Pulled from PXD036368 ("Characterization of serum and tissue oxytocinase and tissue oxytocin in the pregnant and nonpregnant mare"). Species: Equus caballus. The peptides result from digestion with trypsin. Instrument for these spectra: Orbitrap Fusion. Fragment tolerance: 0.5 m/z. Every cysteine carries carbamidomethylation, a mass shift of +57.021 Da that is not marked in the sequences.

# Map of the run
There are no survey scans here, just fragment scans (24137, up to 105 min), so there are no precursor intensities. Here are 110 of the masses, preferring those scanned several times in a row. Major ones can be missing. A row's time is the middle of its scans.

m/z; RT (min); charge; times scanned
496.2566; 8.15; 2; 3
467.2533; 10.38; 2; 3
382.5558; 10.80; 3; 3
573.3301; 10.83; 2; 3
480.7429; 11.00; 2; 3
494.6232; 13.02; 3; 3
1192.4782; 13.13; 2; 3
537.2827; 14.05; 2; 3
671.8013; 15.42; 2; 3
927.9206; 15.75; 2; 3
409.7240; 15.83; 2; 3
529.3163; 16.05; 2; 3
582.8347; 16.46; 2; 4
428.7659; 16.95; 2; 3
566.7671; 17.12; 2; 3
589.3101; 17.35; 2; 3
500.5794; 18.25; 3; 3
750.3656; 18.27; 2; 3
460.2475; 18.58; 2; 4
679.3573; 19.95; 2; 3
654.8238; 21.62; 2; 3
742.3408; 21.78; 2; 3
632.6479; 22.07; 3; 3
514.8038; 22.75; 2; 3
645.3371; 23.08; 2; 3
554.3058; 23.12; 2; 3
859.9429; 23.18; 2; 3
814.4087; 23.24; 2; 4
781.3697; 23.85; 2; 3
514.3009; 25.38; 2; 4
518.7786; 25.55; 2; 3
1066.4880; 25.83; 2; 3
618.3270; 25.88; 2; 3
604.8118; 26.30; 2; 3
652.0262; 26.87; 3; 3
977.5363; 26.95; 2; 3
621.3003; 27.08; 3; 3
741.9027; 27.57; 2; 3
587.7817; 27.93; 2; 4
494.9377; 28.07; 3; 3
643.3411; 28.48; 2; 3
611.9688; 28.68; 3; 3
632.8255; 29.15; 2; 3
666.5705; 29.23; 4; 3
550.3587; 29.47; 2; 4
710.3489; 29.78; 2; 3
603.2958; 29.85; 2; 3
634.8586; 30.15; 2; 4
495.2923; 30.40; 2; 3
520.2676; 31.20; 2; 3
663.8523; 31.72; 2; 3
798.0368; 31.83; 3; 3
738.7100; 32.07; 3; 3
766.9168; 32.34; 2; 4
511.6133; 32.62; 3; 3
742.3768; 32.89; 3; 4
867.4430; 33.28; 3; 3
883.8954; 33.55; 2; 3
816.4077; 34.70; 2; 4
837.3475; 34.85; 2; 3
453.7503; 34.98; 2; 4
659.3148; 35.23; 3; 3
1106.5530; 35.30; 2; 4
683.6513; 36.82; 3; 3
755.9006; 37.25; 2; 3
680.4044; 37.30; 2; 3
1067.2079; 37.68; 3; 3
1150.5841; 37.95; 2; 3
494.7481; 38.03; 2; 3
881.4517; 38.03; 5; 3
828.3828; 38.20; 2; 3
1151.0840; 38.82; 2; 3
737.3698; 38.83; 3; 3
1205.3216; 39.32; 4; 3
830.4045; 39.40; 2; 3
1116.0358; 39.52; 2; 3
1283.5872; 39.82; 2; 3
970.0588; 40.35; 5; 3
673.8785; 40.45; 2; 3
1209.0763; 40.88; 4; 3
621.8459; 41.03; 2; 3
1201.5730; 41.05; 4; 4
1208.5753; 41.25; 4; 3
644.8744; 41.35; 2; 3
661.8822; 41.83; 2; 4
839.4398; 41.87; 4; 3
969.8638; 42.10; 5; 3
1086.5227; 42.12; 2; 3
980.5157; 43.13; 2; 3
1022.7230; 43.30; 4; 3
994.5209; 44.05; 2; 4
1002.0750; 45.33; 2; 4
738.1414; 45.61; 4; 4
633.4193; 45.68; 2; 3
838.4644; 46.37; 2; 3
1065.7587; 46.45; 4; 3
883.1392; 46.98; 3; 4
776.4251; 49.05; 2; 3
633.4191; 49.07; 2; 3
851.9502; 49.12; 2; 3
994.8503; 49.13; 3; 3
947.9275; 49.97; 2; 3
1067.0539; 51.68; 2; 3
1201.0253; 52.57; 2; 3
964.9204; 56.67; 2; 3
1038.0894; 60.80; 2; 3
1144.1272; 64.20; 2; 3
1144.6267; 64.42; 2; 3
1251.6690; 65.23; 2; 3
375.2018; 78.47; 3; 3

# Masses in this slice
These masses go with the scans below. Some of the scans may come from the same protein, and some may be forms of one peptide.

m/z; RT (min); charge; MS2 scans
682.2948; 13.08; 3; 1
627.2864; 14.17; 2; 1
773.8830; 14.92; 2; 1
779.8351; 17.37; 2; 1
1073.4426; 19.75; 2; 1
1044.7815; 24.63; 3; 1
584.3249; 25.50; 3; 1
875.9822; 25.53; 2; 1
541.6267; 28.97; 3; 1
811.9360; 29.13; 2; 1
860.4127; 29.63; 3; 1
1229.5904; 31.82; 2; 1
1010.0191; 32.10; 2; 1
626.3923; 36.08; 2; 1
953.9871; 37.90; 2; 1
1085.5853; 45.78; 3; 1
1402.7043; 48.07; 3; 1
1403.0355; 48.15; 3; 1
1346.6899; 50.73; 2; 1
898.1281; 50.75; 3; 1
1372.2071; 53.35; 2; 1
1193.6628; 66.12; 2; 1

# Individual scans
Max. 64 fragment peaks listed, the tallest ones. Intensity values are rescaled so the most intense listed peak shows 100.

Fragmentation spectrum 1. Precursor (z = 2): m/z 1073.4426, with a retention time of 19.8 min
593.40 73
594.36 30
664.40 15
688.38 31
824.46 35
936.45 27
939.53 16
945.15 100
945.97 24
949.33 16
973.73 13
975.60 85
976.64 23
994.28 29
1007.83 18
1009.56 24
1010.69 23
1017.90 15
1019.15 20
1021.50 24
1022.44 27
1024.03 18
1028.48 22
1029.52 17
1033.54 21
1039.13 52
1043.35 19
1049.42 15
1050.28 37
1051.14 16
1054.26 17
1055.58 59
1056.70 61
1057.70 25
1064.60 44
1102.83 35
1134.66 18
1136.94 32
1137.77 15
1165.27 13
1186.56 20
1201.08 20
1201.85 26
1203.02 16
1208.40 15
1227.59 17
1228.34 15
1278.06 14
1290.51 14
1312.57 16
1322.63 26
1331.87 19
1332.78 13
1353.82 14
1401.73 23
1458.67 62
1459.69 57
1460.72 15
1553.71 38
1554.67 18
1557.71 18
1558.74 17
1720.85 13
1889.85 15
Best candidate: CPPAYVGSSCQDCAPGYTR, probability 99%
What each peak is: y5 = 593.40 | y5 isotope = 594.36 | y6 = 664.40 | b6 = 688.38 | y7 = 824.46 | y8 = 939.53 | y17++ = 945.15 | prec-H2O++ = 1064.60 | y10 = 1227.59 | b12 = 1322.63 | y12 = 1401.73 | y13 = 1458.67 | y13 isotope = 1459.69 | b14 = 1553.71 | b14 isotope = 1554.67 | y14 = 1557.71 | y14 isotope = 1558.74 | y15 = 1720.85

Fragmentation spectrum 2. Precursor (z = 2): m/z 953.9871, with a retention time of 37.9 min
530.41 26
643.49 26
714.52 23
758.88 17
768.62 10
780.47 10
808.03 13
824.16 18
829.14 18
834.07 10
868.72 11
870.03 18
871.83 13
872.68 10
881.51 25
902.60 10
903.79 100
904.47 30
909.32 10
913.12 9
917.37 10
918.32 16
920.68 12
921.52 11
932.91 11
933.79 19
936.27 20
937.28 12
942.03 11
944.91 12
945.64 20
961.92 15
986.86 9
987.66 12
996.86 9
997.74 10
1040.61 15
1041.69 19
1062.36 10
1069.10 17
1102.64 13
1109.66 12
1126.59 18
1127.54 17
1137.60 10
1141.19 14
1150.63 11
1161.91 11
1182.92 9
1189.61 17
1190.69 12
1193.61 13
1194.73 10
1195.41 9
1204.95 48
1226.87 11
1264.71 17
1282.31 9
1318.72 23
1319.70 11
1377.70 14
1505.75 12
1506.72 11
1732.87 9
Best candidate: FLSQIESDCLALQQVR, probability 99%
What each peak is: y4 = 530.41 | y5 = 643.49 | y6 = 714.52 | y13++ = 780.47 | y14++ = 824.16 | b8-H2O = 902.60 | prec-H2O++ = 944.91 | y8 = 987.66 | y9 = 1102.64 | y10 = 1189.61 | y10 isotope = 1190.69 | b10 = 1193.61 | b10 isotope = 1194.73 | b11 = 1264.71 | y11 = 1318.72 | y11 isotope = 1319.70 | b12 = 1377.70 | b13 = 1505.75 | b13 isotope = 1506.72 | b15 = 1732.87

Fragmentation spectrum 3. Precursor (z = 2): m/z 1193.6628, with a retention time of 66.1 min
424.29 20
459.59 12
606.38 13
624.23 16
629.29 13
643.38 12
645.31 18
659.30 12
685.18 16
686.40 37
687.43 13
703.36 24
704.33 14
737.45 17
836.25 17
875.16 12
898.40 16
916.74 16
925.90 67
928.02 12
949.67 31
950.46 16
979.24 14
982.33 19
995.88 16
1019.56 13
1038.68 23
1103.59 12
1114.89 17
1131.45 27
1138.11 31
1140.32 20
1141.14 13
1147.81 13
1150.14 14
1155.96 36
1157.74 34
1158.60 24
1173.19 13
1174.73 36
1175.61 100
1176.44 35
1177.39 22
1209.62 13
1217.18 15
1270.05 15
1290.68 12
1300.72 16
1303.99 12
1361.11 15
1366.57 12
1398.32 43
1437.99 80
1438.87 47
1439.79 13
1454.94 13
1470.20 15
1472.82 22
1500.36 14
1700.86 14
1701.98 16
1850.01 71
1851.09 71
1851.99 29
Best candidate: YFILPDSLPLDTLLVDVEPKV, probability 30%
What each peak is: b3 = 424.29 | a5 = 606.38 | y6 = 686.40 | y6 isotope = 687.43 | b7 = 836.25 | y8 = 898.40 | y17-H2O++ = 916.74 | y17++ = 925.90 | b8 = 949.67 | y18++ = 982.33 | y19++ = 1038.68 | y13 = 1437.99 | y13 isotope = 1438.87 | b15 = 1700.86 | b15 isotope = 1701.98 | y17 = 1850.01 | y17 isotope = 1851.09

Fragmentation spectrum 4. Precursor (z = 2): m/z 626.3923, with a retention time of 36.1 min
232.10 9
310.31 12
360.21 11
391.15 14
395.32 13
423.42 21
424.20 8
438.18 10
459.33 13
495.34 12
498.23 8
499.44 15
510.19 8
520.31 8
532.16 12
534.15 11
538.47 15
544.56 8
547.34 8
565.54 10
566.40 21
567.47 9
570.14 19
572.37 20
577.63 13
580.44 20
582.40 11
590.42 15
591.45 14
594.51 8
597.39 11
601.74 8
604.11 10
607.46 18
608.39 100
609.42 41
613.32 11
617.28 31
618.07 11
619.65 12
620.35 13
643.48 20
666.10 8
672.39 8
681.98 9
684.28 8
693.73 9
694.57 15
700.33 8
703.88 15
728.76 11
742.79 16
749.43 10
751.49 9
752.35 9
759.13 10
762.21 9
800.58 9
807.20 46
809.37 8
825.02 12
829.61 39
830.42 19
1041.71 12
Best candidate: LPLVSVALVQGR, probability 99%
What each peak is: y2 = 232.10 | y3 = 360.21 | a4 = 395.32 | b4 = 423.42 | y4 = 459.33 | y11++ = 570.14 | y5 = 572.37 | prec-H2O++ = 617.28 | y6 = 643.48 | y8 = 829.61 | y8 isotope = 830.42 | y10 = 1041.71

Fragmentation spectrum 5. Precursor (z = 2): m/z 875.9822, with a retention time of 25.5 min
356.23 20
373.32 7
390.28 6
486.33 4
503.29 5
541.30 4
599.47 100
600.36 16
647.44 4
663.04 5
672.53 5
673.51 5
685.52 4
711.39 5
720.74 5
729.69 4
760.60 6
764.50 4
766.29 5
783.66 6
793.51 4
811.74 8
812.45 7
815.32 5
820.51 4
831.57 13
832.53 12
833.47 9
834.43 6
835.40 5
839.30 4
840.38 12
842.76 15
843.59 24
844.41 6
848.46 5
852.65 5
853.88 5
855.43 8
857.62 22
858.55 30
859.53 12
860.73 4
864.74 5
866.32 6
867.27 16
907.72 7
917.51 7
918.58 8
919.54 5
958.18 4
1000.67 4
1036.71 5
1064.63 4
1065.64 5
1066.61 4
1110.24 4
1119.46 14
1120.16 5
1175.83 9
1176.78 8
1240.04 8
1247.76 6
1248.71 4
Best candidate: KFLDAGNKLNFAVASR, probability 90%
What each peak is: y5 = 503.29 | y7 = 764.50 | b8-NH3 = 857.62 | prec-H2O++ = 867.27 | y10 = 1119.46 | y12 = 1247.76

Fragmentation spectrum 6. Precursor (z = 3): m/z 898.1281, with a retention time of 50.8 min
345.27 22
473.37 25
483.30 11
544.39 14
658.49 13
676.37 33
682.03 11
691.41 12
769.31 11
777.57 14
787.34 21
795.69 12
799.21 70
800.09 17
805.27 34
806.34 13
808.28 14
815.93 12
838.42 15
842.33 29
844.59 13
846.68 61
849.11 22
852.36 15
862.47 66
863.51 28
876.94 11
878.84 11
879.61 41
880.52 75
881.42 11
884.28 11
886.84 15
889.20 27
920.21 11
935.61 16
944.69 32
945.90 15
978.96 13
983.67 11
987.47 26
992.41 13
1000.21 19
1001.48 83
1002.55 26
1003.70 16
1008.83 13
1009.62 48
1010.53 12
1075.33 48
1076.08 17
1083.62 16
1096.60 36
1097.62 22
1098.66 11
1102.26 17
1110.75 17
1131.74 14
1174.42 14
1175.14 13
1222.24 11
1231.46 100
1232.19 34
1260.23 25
Best candidate: LTGGFTVEPVPEGAQLSFGNFAQLGR, probability 90%
What each peak is: y3 = 345.27 | y4 = 473.37 | y5 = 544.39 | b7 = 676.37 | y6 = 691.41 | b8-H2O or y7-H2O = 787.34 | b16++ = 799.21 | y7 or b8 = 805.27 | b17++ = 842.33 | y16++ = 846.68 | y8 = 862.47 | y8 isotope = 863.51 | b19-H2O++ or y18-H2O++ = 935.61 | y18++ or b19++ = 944.69 | b10 or b20++ = 1001.48 | y9 = 1009.62 | y9 isotope = 1010.53 | b21++ = 1075.33 | y10 = 1096.60 | y10 isotope = 1097.62 | b22++ = 1110.75 | b24-H2O++ = 1222.24 | b24++ = 1231.46

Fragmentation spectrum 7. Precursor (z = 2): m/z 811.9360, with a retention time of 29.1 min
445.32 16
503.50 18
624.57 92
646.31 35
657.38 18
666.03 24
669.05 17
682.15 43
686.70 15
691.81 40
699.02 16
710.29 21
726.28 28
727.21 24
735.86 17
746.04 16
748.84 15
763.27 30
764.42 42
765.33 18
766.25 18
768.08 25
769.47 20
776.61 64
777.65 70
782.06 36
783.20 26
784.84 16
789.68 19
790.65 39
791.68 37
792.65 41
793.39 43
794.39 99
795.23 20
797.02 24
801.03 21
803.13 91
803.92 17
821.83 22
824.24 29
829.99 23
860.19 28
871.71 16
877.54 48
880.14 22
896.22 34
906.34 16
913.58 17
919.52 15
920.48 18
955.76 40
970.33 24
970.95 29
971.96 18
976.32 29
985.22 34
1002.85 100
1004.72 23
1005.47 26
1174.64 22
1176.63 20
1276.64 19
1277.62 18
Best candidate: FLDAGNKLNFAVASR, probability 99%
What each peak is: y9++ or y5 = 503.50 | y12++ = 624.57 | y13++ = 682.15 | y7 = 764.42 | y7 isotope = 765.33 | prec-H2O++ = 803.13 | y8 = 877.54 | y9 = 1005.47 | b11-NH3 = 1174.64 | y11 = 1176.63

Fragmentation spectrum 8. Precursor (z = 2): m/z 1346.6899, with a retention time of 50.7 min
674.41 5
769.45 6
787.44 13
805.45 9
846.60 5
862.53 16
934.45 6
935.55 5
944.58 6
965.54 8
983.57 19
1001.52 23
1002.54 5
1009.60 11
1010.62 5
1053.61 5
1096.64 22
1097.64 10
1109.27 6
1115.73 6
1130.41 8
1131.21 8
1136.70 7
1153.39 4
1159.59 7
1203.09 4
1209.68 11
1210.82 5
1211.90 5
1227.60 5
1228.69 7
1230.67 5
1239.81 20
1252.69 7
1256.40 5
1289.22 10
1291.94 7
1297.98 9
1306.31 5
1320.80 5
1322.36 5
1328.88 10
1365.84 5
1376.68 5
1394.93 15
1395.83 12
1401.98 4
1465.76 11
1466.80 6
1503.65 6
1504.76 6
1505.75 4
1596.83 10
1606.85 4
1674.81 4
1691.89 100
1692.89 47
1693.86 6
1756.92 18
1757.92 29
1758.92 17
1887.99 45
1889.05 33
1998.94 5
The same neutral mass as scan 6, at another charge and at about the same time. The peaks in common include that scan's y8, y9, y10 and y16++.
Best candidate: LTGGFTVEPVPEGAQLSFGNFAQLGR, probability 90%
What each peak is: y6-NH3 = 674.41 | b8-H2O or y7-H2O = 787.44 | b8 or y7 = 805.45 | y16++ = 846.60 | y8 = 862.53 | y18++ = 944.58 | b10-H2O = 983.57 | b10 = 1001.52 | b10 isotope = 1002.54 | y9 = 1009.60 | y9 isotope = 1010.62 | y10 = 1096.64 | y10 isotope = 1097.64 | y21++ = 1109.27 | y11 or b12-H2O = 1209.68 | b12 = 1227.60 | y24-H2O++ = 1230.67 | y24++ = 1239.81 | y12-NH3 = 1320.80 | y14 = 1465.76 | b16 = 1596.83 | y16-NH3 = 1674.81 | y16 = 1691.89 | y16 isotope = 1692.89 | y18 = 1887.99 | y18 isotope = 1889.05 | y19-H2O = 1998.94

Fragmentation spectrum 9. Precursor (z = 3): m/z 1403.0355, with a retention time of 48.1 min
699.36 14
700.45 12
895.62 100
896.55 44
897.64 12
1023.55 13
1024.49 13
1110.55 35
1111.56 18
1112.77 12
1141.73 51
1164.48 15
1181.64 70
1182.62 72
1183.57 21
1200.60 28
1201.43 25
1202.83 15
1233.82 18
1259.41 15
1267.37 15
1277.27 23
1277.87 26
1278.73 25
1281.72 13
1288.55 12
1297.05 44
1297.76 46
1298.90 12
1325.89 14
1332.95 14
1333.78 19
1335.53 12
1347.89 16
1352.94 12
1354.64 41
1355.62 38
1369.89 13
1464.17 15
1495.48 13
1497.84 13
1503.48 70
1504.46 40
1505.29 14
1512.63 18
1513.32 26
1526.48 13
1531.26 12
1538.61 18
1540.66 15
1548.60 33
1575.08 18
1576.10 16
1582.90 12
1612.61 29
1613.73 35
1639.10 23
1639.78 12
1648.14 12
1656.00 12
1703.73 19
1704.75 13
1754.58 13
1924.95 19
Best candidate: YTLSYTAGAQGSPLSDPDVQITGN(+0.98)NIM(+15.99)LVASQPVLQGPER isolated at M+2, probability 40%; else YTLSYTAGAQGSPLSDPDVQITGNN(+0.98)IM(+15.99)LVASQPVLQGPER isolated at M+2, probability 35%; else YTLSYTAGAQGSPLSDPDVQ(+0.98)ITGNNIM(+15.99)LVASQPVLQGPER isolated at M+2, probability 15%
What each peak is (top candidate): y6 = 699.36 | y8 = 895.62 | y8 isotope = 896.55 | y9 = 1023.55 | y10 = 1110.55 | y10 isotope = 1111.56 | y21++ = 1141.73 | y11 = 1181.64 | b12 = 1200.60 | b12 isotope = 1201.43 | y24++ = 1297.05 | y25++ = 1354.64 | b15 = 1497.84 | y28++ = 1503.48 | b29++ = 1512.63 | y14 = 1540.66 | b30++ = 1548.60 | b31-H2O++ = 1582.90 | b16 = 1612.61 | b16 isotope = 1613.73 | y31++ = 1639.78 | b32++ = 1656.00 | y33++ = 1703.73

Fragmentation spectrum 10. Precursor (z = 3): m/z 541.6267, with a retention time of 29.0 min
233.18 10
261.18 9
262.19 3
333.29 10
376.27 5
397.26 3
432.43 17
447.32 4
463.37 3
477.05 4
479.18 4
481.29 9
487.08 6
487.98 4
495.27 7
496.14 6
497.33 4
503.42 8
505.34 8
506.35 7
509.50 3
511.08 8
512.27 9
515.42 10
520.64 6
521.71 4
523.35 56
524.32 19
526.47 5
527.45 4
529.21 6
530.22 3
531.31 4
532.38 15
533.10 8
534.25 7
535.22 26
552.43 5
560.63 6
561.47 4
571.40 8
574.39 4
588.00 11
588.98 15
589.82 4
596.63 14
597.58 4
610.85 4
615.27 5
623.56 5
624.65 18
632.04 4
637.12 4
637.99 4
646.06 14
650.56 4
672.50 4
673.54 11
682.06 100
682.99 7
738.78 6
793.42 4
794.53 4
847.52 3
Best candidate: FLDAGNKLNFAVASR, probability 99%
What each peak is: a2 = 233.18 | b2 = 261.18 | y3 = 333.29 | b3 = 376.27 | y4 = 432.43 | b4 = 447.32 | y5 = 503.42 | y11++ = 588.98 | b11++ = 596.63 | y12++ = 624.65 | b12++ = 646.06 | y6 = 650.56 | y13++ = 682.06

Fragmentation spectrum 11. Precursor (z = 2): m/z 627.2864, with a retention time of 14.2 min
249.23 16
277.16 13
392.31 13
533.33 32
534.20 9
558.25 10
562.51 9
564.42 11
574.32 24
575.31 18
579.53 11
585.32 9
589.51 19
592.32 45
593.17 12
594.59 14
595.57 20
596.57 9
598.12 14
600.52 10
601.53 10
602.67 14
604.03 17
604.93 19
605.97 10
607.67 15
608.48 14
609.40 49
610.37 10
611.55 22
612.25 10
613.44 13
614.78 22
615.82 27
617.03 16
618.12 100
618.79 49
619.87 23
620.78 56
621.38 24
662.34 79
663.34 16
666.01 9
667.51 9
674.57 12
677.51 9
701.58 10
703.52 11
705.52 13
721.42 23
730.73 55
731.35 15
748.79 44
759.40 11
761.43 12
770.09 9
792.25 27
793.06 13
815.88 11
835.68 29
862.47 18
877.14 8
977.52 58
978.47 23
Best candidate: YIDTVEGDEGR, probability 99%
What each peak is: a2 = 249.23 | b2 = 277.16 | b3 = 392.31 | y5 = 533.33 | y5 isotope = 534.20 | b5-H2O = 574.32 | b5 = 592.32 | b5 isotope = 593.17 | prec-H2O++ = 618.12 | y6 = 662.34 | y6 isotope = 663.34 | b6 = 721.42 | y7 = 761.43 | y8 = 862.47 | y9 = 977.52 | y9 isotope = 978.47

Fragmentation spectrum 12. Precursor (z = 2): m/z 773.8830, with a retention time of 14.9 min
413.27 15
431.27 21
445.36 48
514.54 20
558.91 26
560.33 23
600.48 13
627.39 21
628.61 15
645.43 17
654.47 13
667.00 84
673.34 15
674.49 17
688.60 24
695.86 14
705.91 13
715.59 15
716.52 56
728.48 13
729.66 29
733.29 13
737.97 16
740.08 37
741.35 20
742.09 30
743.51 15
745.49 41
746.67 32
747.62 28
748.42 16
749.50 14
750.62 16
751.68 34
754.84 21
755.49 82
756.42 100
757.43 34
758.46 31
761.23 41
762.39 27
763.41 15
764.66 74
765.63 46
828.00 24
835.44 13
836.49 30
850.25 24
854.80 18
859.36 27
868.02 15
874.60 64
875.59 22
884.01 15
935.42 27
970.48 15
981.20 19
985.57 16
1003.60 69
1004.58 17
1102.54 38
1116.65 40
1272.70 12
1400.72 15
Best candidate: DVSEIEGEKDGIQK, probability 99%
What each peak is: b4-H2O = 413.27 | b4 = 431.27 | y4 = 445.36 | y10++ = 558.91 | y5 = 560.33 | a6 = 645.43 | y12++ = 667.00 | b6 = 673.34 | y6 = 688.60 | y13++ = 716.52 | prec-H2O++ = 764.66 | b8 = 859.36 | y8 = 874.60 | y8 isotope = 875.59 | b9-NH3 = 970.48 | y9-H2O = 985.57 | y9 = 1003.60 | y9 isotope = 1004.58 | b10 = 1102.54 | y10 = 1116.65 | b12 = 1272.70 | b13 = 1400.72

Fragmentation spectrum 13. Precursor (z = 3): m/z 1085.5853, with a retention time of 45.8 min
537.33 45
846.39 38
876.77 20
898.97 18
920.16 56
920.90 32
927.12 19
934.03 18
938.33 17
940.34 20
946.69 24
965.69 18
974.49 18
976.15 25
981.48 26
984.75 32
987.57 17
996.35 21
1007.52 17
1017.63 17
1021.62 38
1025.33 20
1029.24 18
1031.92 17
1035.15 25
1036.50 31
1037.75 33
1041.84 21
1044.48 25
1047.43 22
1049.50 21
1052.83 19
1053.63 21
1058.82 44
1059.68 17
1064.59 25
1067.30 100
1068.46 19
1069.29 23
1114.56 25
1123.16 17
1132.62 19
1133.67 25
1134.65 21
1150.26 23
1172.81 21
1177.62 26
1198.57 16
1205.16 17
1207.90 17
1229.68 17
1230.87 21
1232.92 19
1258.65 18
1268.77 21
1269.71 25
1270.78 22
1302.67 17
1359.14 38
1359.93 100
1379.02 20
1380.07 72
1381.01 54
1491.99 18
Best candidate: none found

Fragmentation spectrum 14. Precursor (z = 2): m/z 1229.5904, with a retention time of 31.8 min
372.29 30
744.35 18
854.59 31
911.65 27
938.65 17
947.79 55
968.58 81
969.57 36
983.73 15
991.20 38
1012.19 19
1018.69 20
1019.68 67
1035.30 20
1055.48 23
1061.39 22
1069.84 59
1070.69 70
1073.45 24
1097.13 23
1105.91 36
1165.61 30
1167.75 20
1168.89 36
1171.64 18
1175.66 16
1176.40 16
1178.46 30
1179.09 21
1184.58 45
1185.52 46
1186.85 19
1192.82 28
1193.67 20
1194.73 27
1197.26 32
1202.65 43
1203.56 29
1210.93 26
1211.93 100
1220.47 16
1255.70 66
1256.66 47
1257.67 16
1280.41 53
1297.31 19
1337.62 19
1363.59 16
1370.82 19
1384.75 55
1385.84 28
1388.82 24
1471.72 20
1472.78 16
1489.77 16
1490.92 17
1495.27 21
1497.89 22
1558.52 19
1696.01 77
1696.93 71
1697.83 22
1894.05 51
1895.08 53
Best candidate: CSATGSPTPTLEWTGGPSGQLPQK isolated at M+1, probability 99%
What each peak is: y3 = 372.29 | b8-H2O = 744.35 | y8 = 854.59 | y9 = 911.65 | y18-H2O++ = 938.65 | y18++ = 947.79 | y10 = 968.58 | y10 isotope = 969.57 | y19++ = 991.20 | y20++ = 1019.68 | b11-H2O = 1055.48 | b11 = 1073.45 | y22++ = 1105.91 | b12-H2O = 1184.58 | b12 = 1202.65 | b12 isotope = 1203.56 | prec-H2O++ = 1220.47 | y12 = 1255.70 | y12 isotope = 1256.66 | y13 = 1384.75 | y13 isotope = 1385.84 | b13 = 1388.82 | b14-H2O = 1471.72 | b14-H2O isotope = 1472.78 | b14 = 1489.77 | b14 isotope = 1490.92 | y14 = 1497.89 | y16 = 1696.01 | y16 isotope = 1696.93 | y18 = 1894.05 | y18 isotope = 1895.08

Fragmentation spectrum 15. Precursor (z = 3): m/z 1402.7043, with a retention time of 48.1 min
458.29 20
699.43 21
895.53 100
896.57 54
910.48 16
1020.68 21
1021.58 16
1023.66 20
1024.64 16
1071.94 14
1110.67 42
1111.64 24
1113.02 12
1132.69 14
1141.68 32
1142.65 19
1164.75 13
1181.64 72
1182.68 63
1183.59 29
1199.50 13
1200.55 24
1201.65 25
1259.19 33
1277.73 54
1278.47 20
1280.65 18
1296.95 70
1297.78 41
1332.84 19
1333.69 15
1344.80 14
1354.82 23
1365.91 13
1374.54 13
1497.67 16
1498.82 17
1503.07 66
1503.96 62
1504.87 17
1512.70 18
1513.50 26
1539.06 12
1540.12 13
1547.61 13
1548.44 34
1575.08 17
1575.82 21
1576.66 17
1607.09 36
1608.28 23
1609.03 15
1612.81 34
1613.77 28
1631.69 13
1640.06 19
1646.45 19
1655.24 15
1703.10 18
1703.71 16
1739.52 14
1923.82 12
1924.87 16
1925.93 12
Best candidate: YTLSYTAGAQGSPLSDPDVQITGNNIM(+15.99)LVASQPVLQGPER isolated at M+2, probability 80%
What each peak is: y4 = 458.29 | y6 = 699.43 | y8 = 895.53 | y8 isotope = 896.57 | b9-H2O = 910.48 | y19++ = 1020.68 | y9 = 1023.66 | y9 isotope = 1024.64 | y10 = 1110.67 | y10 isotope = 1111.64 | y11-NH3 = 1164.75 | y11 = 1181.64 | y11 isotope = 1182.68 | b12 = 1200.55 | y12 or b13-NH3 = 1280.65 | y24++ = 1296.95 | b26++ = 1332.84 | b15 = 1497.67 | b15 isotope = 1498.82 | y28++ = 1503.07 | b29++ = 1512.70 | y30++ = 1575.08 | b16 = 1612.81 | b16 isotope = 1613.77 | b32-H2O++ = 1646.45 | b32++ = 1655.24 | y33++ = 1703.10 | b19 = 1923.82 | b19 isotope = 1924.87

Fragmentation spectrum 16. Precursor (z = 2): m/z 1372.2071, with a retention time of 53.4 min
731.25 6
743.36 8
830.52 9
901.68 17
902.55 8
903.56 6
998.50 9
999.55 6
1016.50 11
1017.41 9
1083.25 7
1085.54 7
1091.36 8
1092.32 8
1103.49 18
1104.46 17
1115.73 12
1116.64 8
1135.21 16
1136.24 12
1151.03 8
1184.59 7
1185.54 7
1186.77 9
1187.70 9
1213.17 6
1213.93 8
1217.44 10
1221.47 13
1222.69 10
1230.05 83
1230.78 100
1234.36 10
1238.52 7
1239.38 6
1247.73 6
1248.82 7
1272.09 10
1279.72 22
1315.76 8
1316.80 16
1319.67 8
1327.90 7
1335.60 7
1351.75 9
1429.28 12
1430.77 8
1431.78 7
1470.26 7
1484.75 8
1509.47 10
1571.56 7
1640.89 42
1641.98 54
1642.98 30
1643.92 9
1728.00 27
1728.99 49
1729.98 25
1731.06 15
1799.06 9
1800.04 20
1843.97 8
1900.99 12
Best candidate: GEVPCTVTTASPLDEATLAELQTVLK, probability 90%
What each peak is: b7 = 743.36 | y7 = 830.52 | y8 = 901.68 | y8 isotope = 902.55 | b10-H2O = 998.50 | b10-H2O isotope = 999.55 | b10 = 1016.50 | b10 isotope = 1017.41 | b11-H2O = 1085.54 | y21-H2O++ = 1092.32 | b11 = 1103.49 | y10 = 1115.73 | y10 isotope = 1116.64 | y11 = 1186.77 | y23++ = 1230.05 | y12 = 1315.76 | y13 = 1430.77 | y13 isotope = 1431.78 | y15 = 1640.89 | y16 = 1728.00 | y17 = 1799.06

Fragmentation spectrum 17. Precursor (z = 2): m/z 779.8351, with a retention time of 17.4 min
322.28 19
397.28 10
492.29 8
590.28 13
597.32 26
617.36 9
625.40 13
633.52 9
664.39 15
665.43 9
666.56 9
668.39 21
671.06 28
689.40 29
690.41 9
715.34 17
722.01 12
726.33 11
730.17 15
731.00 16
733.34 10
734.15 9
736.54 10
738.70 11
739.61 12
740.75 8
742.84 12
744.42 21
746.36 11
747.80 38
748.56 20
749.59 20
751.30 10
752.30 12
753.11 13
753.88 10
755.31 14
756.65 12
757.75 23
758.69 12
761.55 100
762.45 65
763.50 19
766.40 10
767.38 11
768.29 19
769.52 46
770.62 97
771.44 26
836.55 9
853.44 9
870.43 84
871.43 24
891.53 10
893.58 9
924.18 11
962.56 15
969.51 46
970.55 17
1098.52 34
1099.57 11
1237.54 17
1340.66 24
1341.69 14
Best candidate: AM(+15.99)GGGAEVTTACDFR, probability 99%
What each peak is: y2 = 322.28 | b7 = 590.28 | y4 = 597.32 | y5 = 668.39 | y13++ = 671.06 | b8 = 689.40 | b8 isotope = 690.41 | y14++ = 744.42 | y6 = 769.52 | prec-H2O++ = 770.62 | y7-NH3 = 853.44 | y7 = 870.43 | y7 isotope = 871.43 | b10 = 891.53 | b11 = 962.56 | y8 = 969.51 | y8 isotope = 970.55 | y9 = 1098.52 | y9 isotope = 1099.57 | b13 = 1237.54 | y13 = 1340.66 | y13 isotope = 1341.69

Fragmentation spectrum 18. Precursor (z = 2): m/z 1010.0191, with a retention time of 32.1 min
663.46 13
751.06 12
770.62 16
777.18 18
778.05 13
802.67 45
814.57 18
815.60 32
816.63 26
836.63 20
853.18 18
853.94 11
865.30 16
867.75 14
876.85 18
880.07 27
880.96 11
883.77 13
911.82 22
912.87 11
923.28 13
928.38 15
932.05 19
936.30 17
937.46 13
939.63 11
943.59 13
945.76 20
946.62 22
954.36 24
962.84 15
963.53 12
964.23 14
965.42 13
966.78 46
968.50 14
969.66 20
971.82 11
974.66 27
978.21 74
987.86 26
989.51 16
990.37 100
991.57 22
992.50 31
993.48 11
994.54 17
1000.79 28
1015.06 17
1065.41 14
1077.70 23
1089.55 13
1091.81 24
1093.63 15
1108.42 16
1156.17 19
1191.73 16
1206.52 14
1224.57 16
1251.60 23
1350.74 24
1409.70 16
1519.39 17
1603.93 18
Best candidate: LSNTPGVVSAFSTIM(+15.99)SVHR, probability 90%
What each peak is: y15++ = 802.67 | y16++ = 853.18 | y8 = 946.62 | y9 = 1093.63 | y11 = 1251.60 | y12 = 1350.74 | y15 = 1603.93

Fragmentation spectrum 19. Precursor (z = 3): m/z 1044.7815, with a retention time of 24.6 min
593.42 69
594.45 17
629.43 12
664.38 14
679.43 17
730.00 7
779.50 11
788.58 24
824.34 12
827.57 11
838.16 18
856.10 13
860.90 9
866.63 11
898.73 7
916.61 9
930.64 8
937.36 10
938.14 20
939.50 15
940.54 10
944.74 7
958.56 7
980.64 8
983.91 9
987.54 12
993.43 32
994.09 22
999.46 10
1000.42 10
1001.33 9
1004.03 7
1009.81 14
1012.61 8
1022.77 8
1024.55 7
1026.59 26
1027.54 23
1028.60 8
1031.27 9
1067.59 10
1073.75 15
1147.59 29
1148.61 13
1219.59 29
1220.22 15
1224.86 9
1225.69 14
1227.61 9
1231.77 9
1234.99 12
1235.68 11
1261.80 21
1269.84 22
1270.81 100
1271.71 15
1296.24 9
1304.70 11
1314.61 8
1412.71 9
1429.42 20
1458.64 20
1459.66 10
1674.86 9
Compared with scan 1, the neutral mass is about 986.45 Da heavier. The peaks in common include that scan's y5, y6, y7, y8, y10 and y13. Shifted by that mass: that scan's b6 to 1674.86 (b14 here).
Best candidate: ALEVEECRCPPAYVGSSCQDCAPGYTR, probability 99%
What each peak is: y5 = 593.42 | y5 isotope = 594.45 | y6 = 664.38 | y13++ = 730.00 | y14++ or b13-H2O++ = 779.50 | b13++ = 788.58 | y7 = 824.34 | b14++ = 838.16 | y15++ = 860.90 | b15++ = 866.63 | y8 = 939.50 | y8 isotope = 940.54 | b17-H2O++ = 944.74 | b8 = 987.54 | y18++ = 993.43 | b18-H2O++ = 1024.55 | y9 = 1067.59 | y19++ = 1073.75 | b9 = 1147.59 | b9 isotope = 1148.61 | y10 = 1227.61 | y21++ = 1231.77 | b21++ = 1234.99 | b22-H2O++ = 1261.80 | b22++ = 1270.81 | y22++ = 1296.24 | y11 = 1314.61 | b12 = 1412.71 | b25++ = 1429.42 | y13 = 1458.64 | y13 isotope = 1459.66 | b14 = 1674.86

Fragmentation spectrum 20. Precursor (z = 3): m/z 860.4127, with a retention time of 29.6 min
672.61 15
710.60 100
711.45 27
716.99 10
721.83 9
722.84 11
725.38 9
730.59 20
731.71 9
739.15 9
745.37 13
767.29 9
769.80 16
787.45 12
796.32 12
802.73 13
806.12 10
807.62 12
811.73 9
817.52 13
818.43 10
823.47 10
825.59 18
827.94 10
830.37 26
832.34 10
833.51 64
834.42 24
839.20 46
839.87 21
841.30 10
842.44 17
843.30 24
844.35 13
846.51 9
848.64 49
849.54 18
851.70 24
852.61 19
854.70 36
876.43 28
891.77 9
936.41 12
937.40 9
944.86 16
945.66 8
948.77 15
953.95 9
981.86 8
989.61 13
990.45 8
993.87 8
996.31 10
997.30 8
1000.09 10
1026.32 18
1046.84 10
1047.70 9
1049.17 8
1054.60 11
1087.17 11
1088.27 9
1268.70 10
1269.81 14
Best candidate: unidentified

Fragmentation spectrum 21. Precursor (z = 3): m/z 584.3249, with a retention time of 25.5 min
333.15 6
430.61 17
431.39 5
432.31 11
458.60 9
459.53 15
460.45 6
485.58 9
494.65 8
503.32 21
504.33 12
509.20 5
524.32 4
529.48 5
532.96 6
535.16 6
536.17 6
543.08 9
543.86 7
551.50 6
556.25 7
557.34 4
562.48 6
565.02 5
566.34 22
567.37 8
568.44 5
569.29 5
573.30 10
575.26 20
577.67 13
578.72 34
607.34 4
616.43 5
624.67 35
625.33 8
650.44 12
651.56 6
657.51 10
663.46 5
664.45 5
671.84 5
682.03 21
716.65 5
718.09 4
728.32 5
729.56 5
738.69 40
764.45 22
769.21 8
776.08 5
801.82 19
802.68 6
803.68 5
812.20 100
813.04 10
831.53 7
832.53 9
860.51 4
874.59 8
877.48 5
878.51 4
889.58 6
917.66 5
Compared with scan 10, this peptide measures about 128.09 Da heavier. Recurring here: that scan's y3, y4, y5, y6, y12++ and y13++. Moved by the same mass: that scan's b4 to 575.26 (b5 here).
Best candidate: KFLDAGNKLNFAVASR, probability 99%
What each peak is: y3 = 333.15 | y4 = 432.31 | b9++ or y9-H2O++ = 494.65 | y5 = 503.32 | b5 = 575.26 | prec-H2O+++ = 578.72 | y12++ = 624.67 | b11++ = 625.33 | y6 = 650.44 | y6 isotope = 651.56 | y13++ = 682.03 | y14++ = 738.69 | y7 = 764.45 | y15++ = 812.20 | b8 = 874.59 | y8 = 877.48

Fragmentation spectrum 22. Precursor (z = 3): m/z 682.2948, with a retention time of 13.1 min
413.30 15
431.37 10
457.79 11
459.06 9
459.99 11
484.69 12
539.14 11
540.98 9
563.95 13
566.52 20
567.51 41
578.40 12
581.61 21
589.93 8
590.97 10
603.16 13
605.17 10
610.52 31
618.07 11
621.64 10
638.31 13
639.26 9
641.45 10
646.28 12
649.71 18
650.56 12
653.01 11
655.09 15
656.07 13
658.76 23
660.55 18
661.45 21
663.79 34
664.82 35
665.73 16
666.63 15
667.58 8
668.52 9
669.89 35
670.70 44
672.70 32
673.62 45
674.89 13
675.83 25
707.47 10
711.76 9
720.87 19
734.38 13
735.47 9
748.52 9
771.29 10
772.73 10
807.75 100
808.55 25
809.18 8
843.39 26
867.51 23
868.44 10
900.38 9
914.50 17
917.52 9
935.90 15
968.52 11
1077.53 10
Best candidate: DVKEADQGAYTCEAM(+15.99)NAR, probability 95%
What each peak is: b9++ = 457.79 | y9++ = 566.52 | y5 = 578.40 | b11++ = 589.93 | b12++ = 669.89 | y6 = 707.47 | b13++ = 734.38 | b8 or b15++ = 843.39 | y7 = 867.51 | y7 isotope = 868.44 | b16++ = 900.38 | b9 = 914.50 | b17++ = 935.90 | y8 = 968.52 | b10 = 1077.53

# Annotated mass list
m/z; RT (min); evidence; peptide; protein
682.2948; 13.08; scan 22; DVKEADQGAYTCEAM(+15.99)NAR; HSPG2
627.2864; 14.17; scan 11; YIDTVEGDEGR; HK2
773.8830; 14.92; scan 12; DVSEIEGEKDGIQK; HK2
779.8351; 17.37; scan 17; AM(+15.99)GGGAEVTTACDFR; ECHDC1
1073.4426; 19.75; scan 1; CPPAYVGSSCQDCAPGYTR; HSPG2
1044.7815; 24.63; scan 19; ALEVEECRCPPAYVGSSCQDCAPGYTR; HSPG2
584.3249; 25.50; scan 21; KFLDAGNKLNFAVASR; PDIA3
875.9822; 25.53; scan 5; KFLDAGNKLNFAVASR; PDIA3
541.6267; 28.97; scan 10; FLDAGNKLNFAVASR; PDIA3
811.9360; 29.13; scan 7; FLDAGNKLNFAVASR; PDIA3
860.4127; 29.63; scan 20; unknown; -
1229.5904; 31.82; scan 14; CSATGSPTPTLEWTGGPSGQLPQK isolated at M+1; HSPG2
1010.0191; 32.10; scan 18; LSNTPGVVSAFSTIM(+15.99)SVHR; ATP5PO
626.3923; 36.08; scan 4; LPLVSVALVQGR; ECHDC1
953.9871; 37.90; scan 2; FLSQIESDCLALQQVR; HK2
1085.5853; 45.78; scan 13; unknown; -
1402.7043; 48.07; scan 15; YTLSYTAGAQGSPLSDPDVQITGNNIM(+15.99)LVASQPVLQGPER isolated at M+2 (uncertain); HSPG2, if the peptide is right
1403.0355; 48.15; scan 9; YTLSYTAGAQGSPLSDPDVQITGN(+0.98)NIM(+15.99)LVASQPVLQGPER isolated at M+2 (uncertain); HSPG2
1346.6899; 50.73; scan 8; LTGGFTVEPVPEGAQLSFGNFAQLGR; HSPG2
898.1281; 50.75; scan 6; LTGGFTVEPVPEGAQLSFGNFAQLGR; HSPG2
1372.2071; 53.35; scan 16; GEVPCTVTTASPLDEATLAELQTVLK; ATP5PO
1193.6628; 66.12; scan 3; YFILPDSLPLDTLLVDVEPKV (only a guess); SNRPD1, if the peptide is right

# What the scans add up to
- Scans 1, 6, 8, 9, 14, 19 and 22: 6 peptides of Basement membrane-specific heparan sulfate proteoglycan core protein (HSPG2, F7C0I7). These scans cover residues 468-485, 1367-1392, 1417-1456, 1524-1550 and 1887-1910 of its 4423 residues. Scan 15 may belong here too.
- Scans 2, 11 and 12: 3 peptides of Hexokinase-2 (HK2, A2PYL6). These scans cover residues 244-254, 338-351 and 786-801 of its 917 residues.
- Scans 4 and 17: 2 peptides of Ethylmalonyl-CoA decarboxylase (ECHDC1, A0A3Q2ICQ1). These scans cover residues 195-221 of its 356 residues.
- Scans 5, 7, 10 and 21: 2 peptides of Protein disulfide-isomerase (PDIA3, A0A9L0SBW6). These scans cover residues 289-304 of its 512 residues.
- Scans 16 and 18: 2 peptides of ATP synthase peripheral stalk subunit OSCP, mitochondrial (ATP5PO, A0A9L0SXV8). These scans cover residues 132-176 of its 227 residues.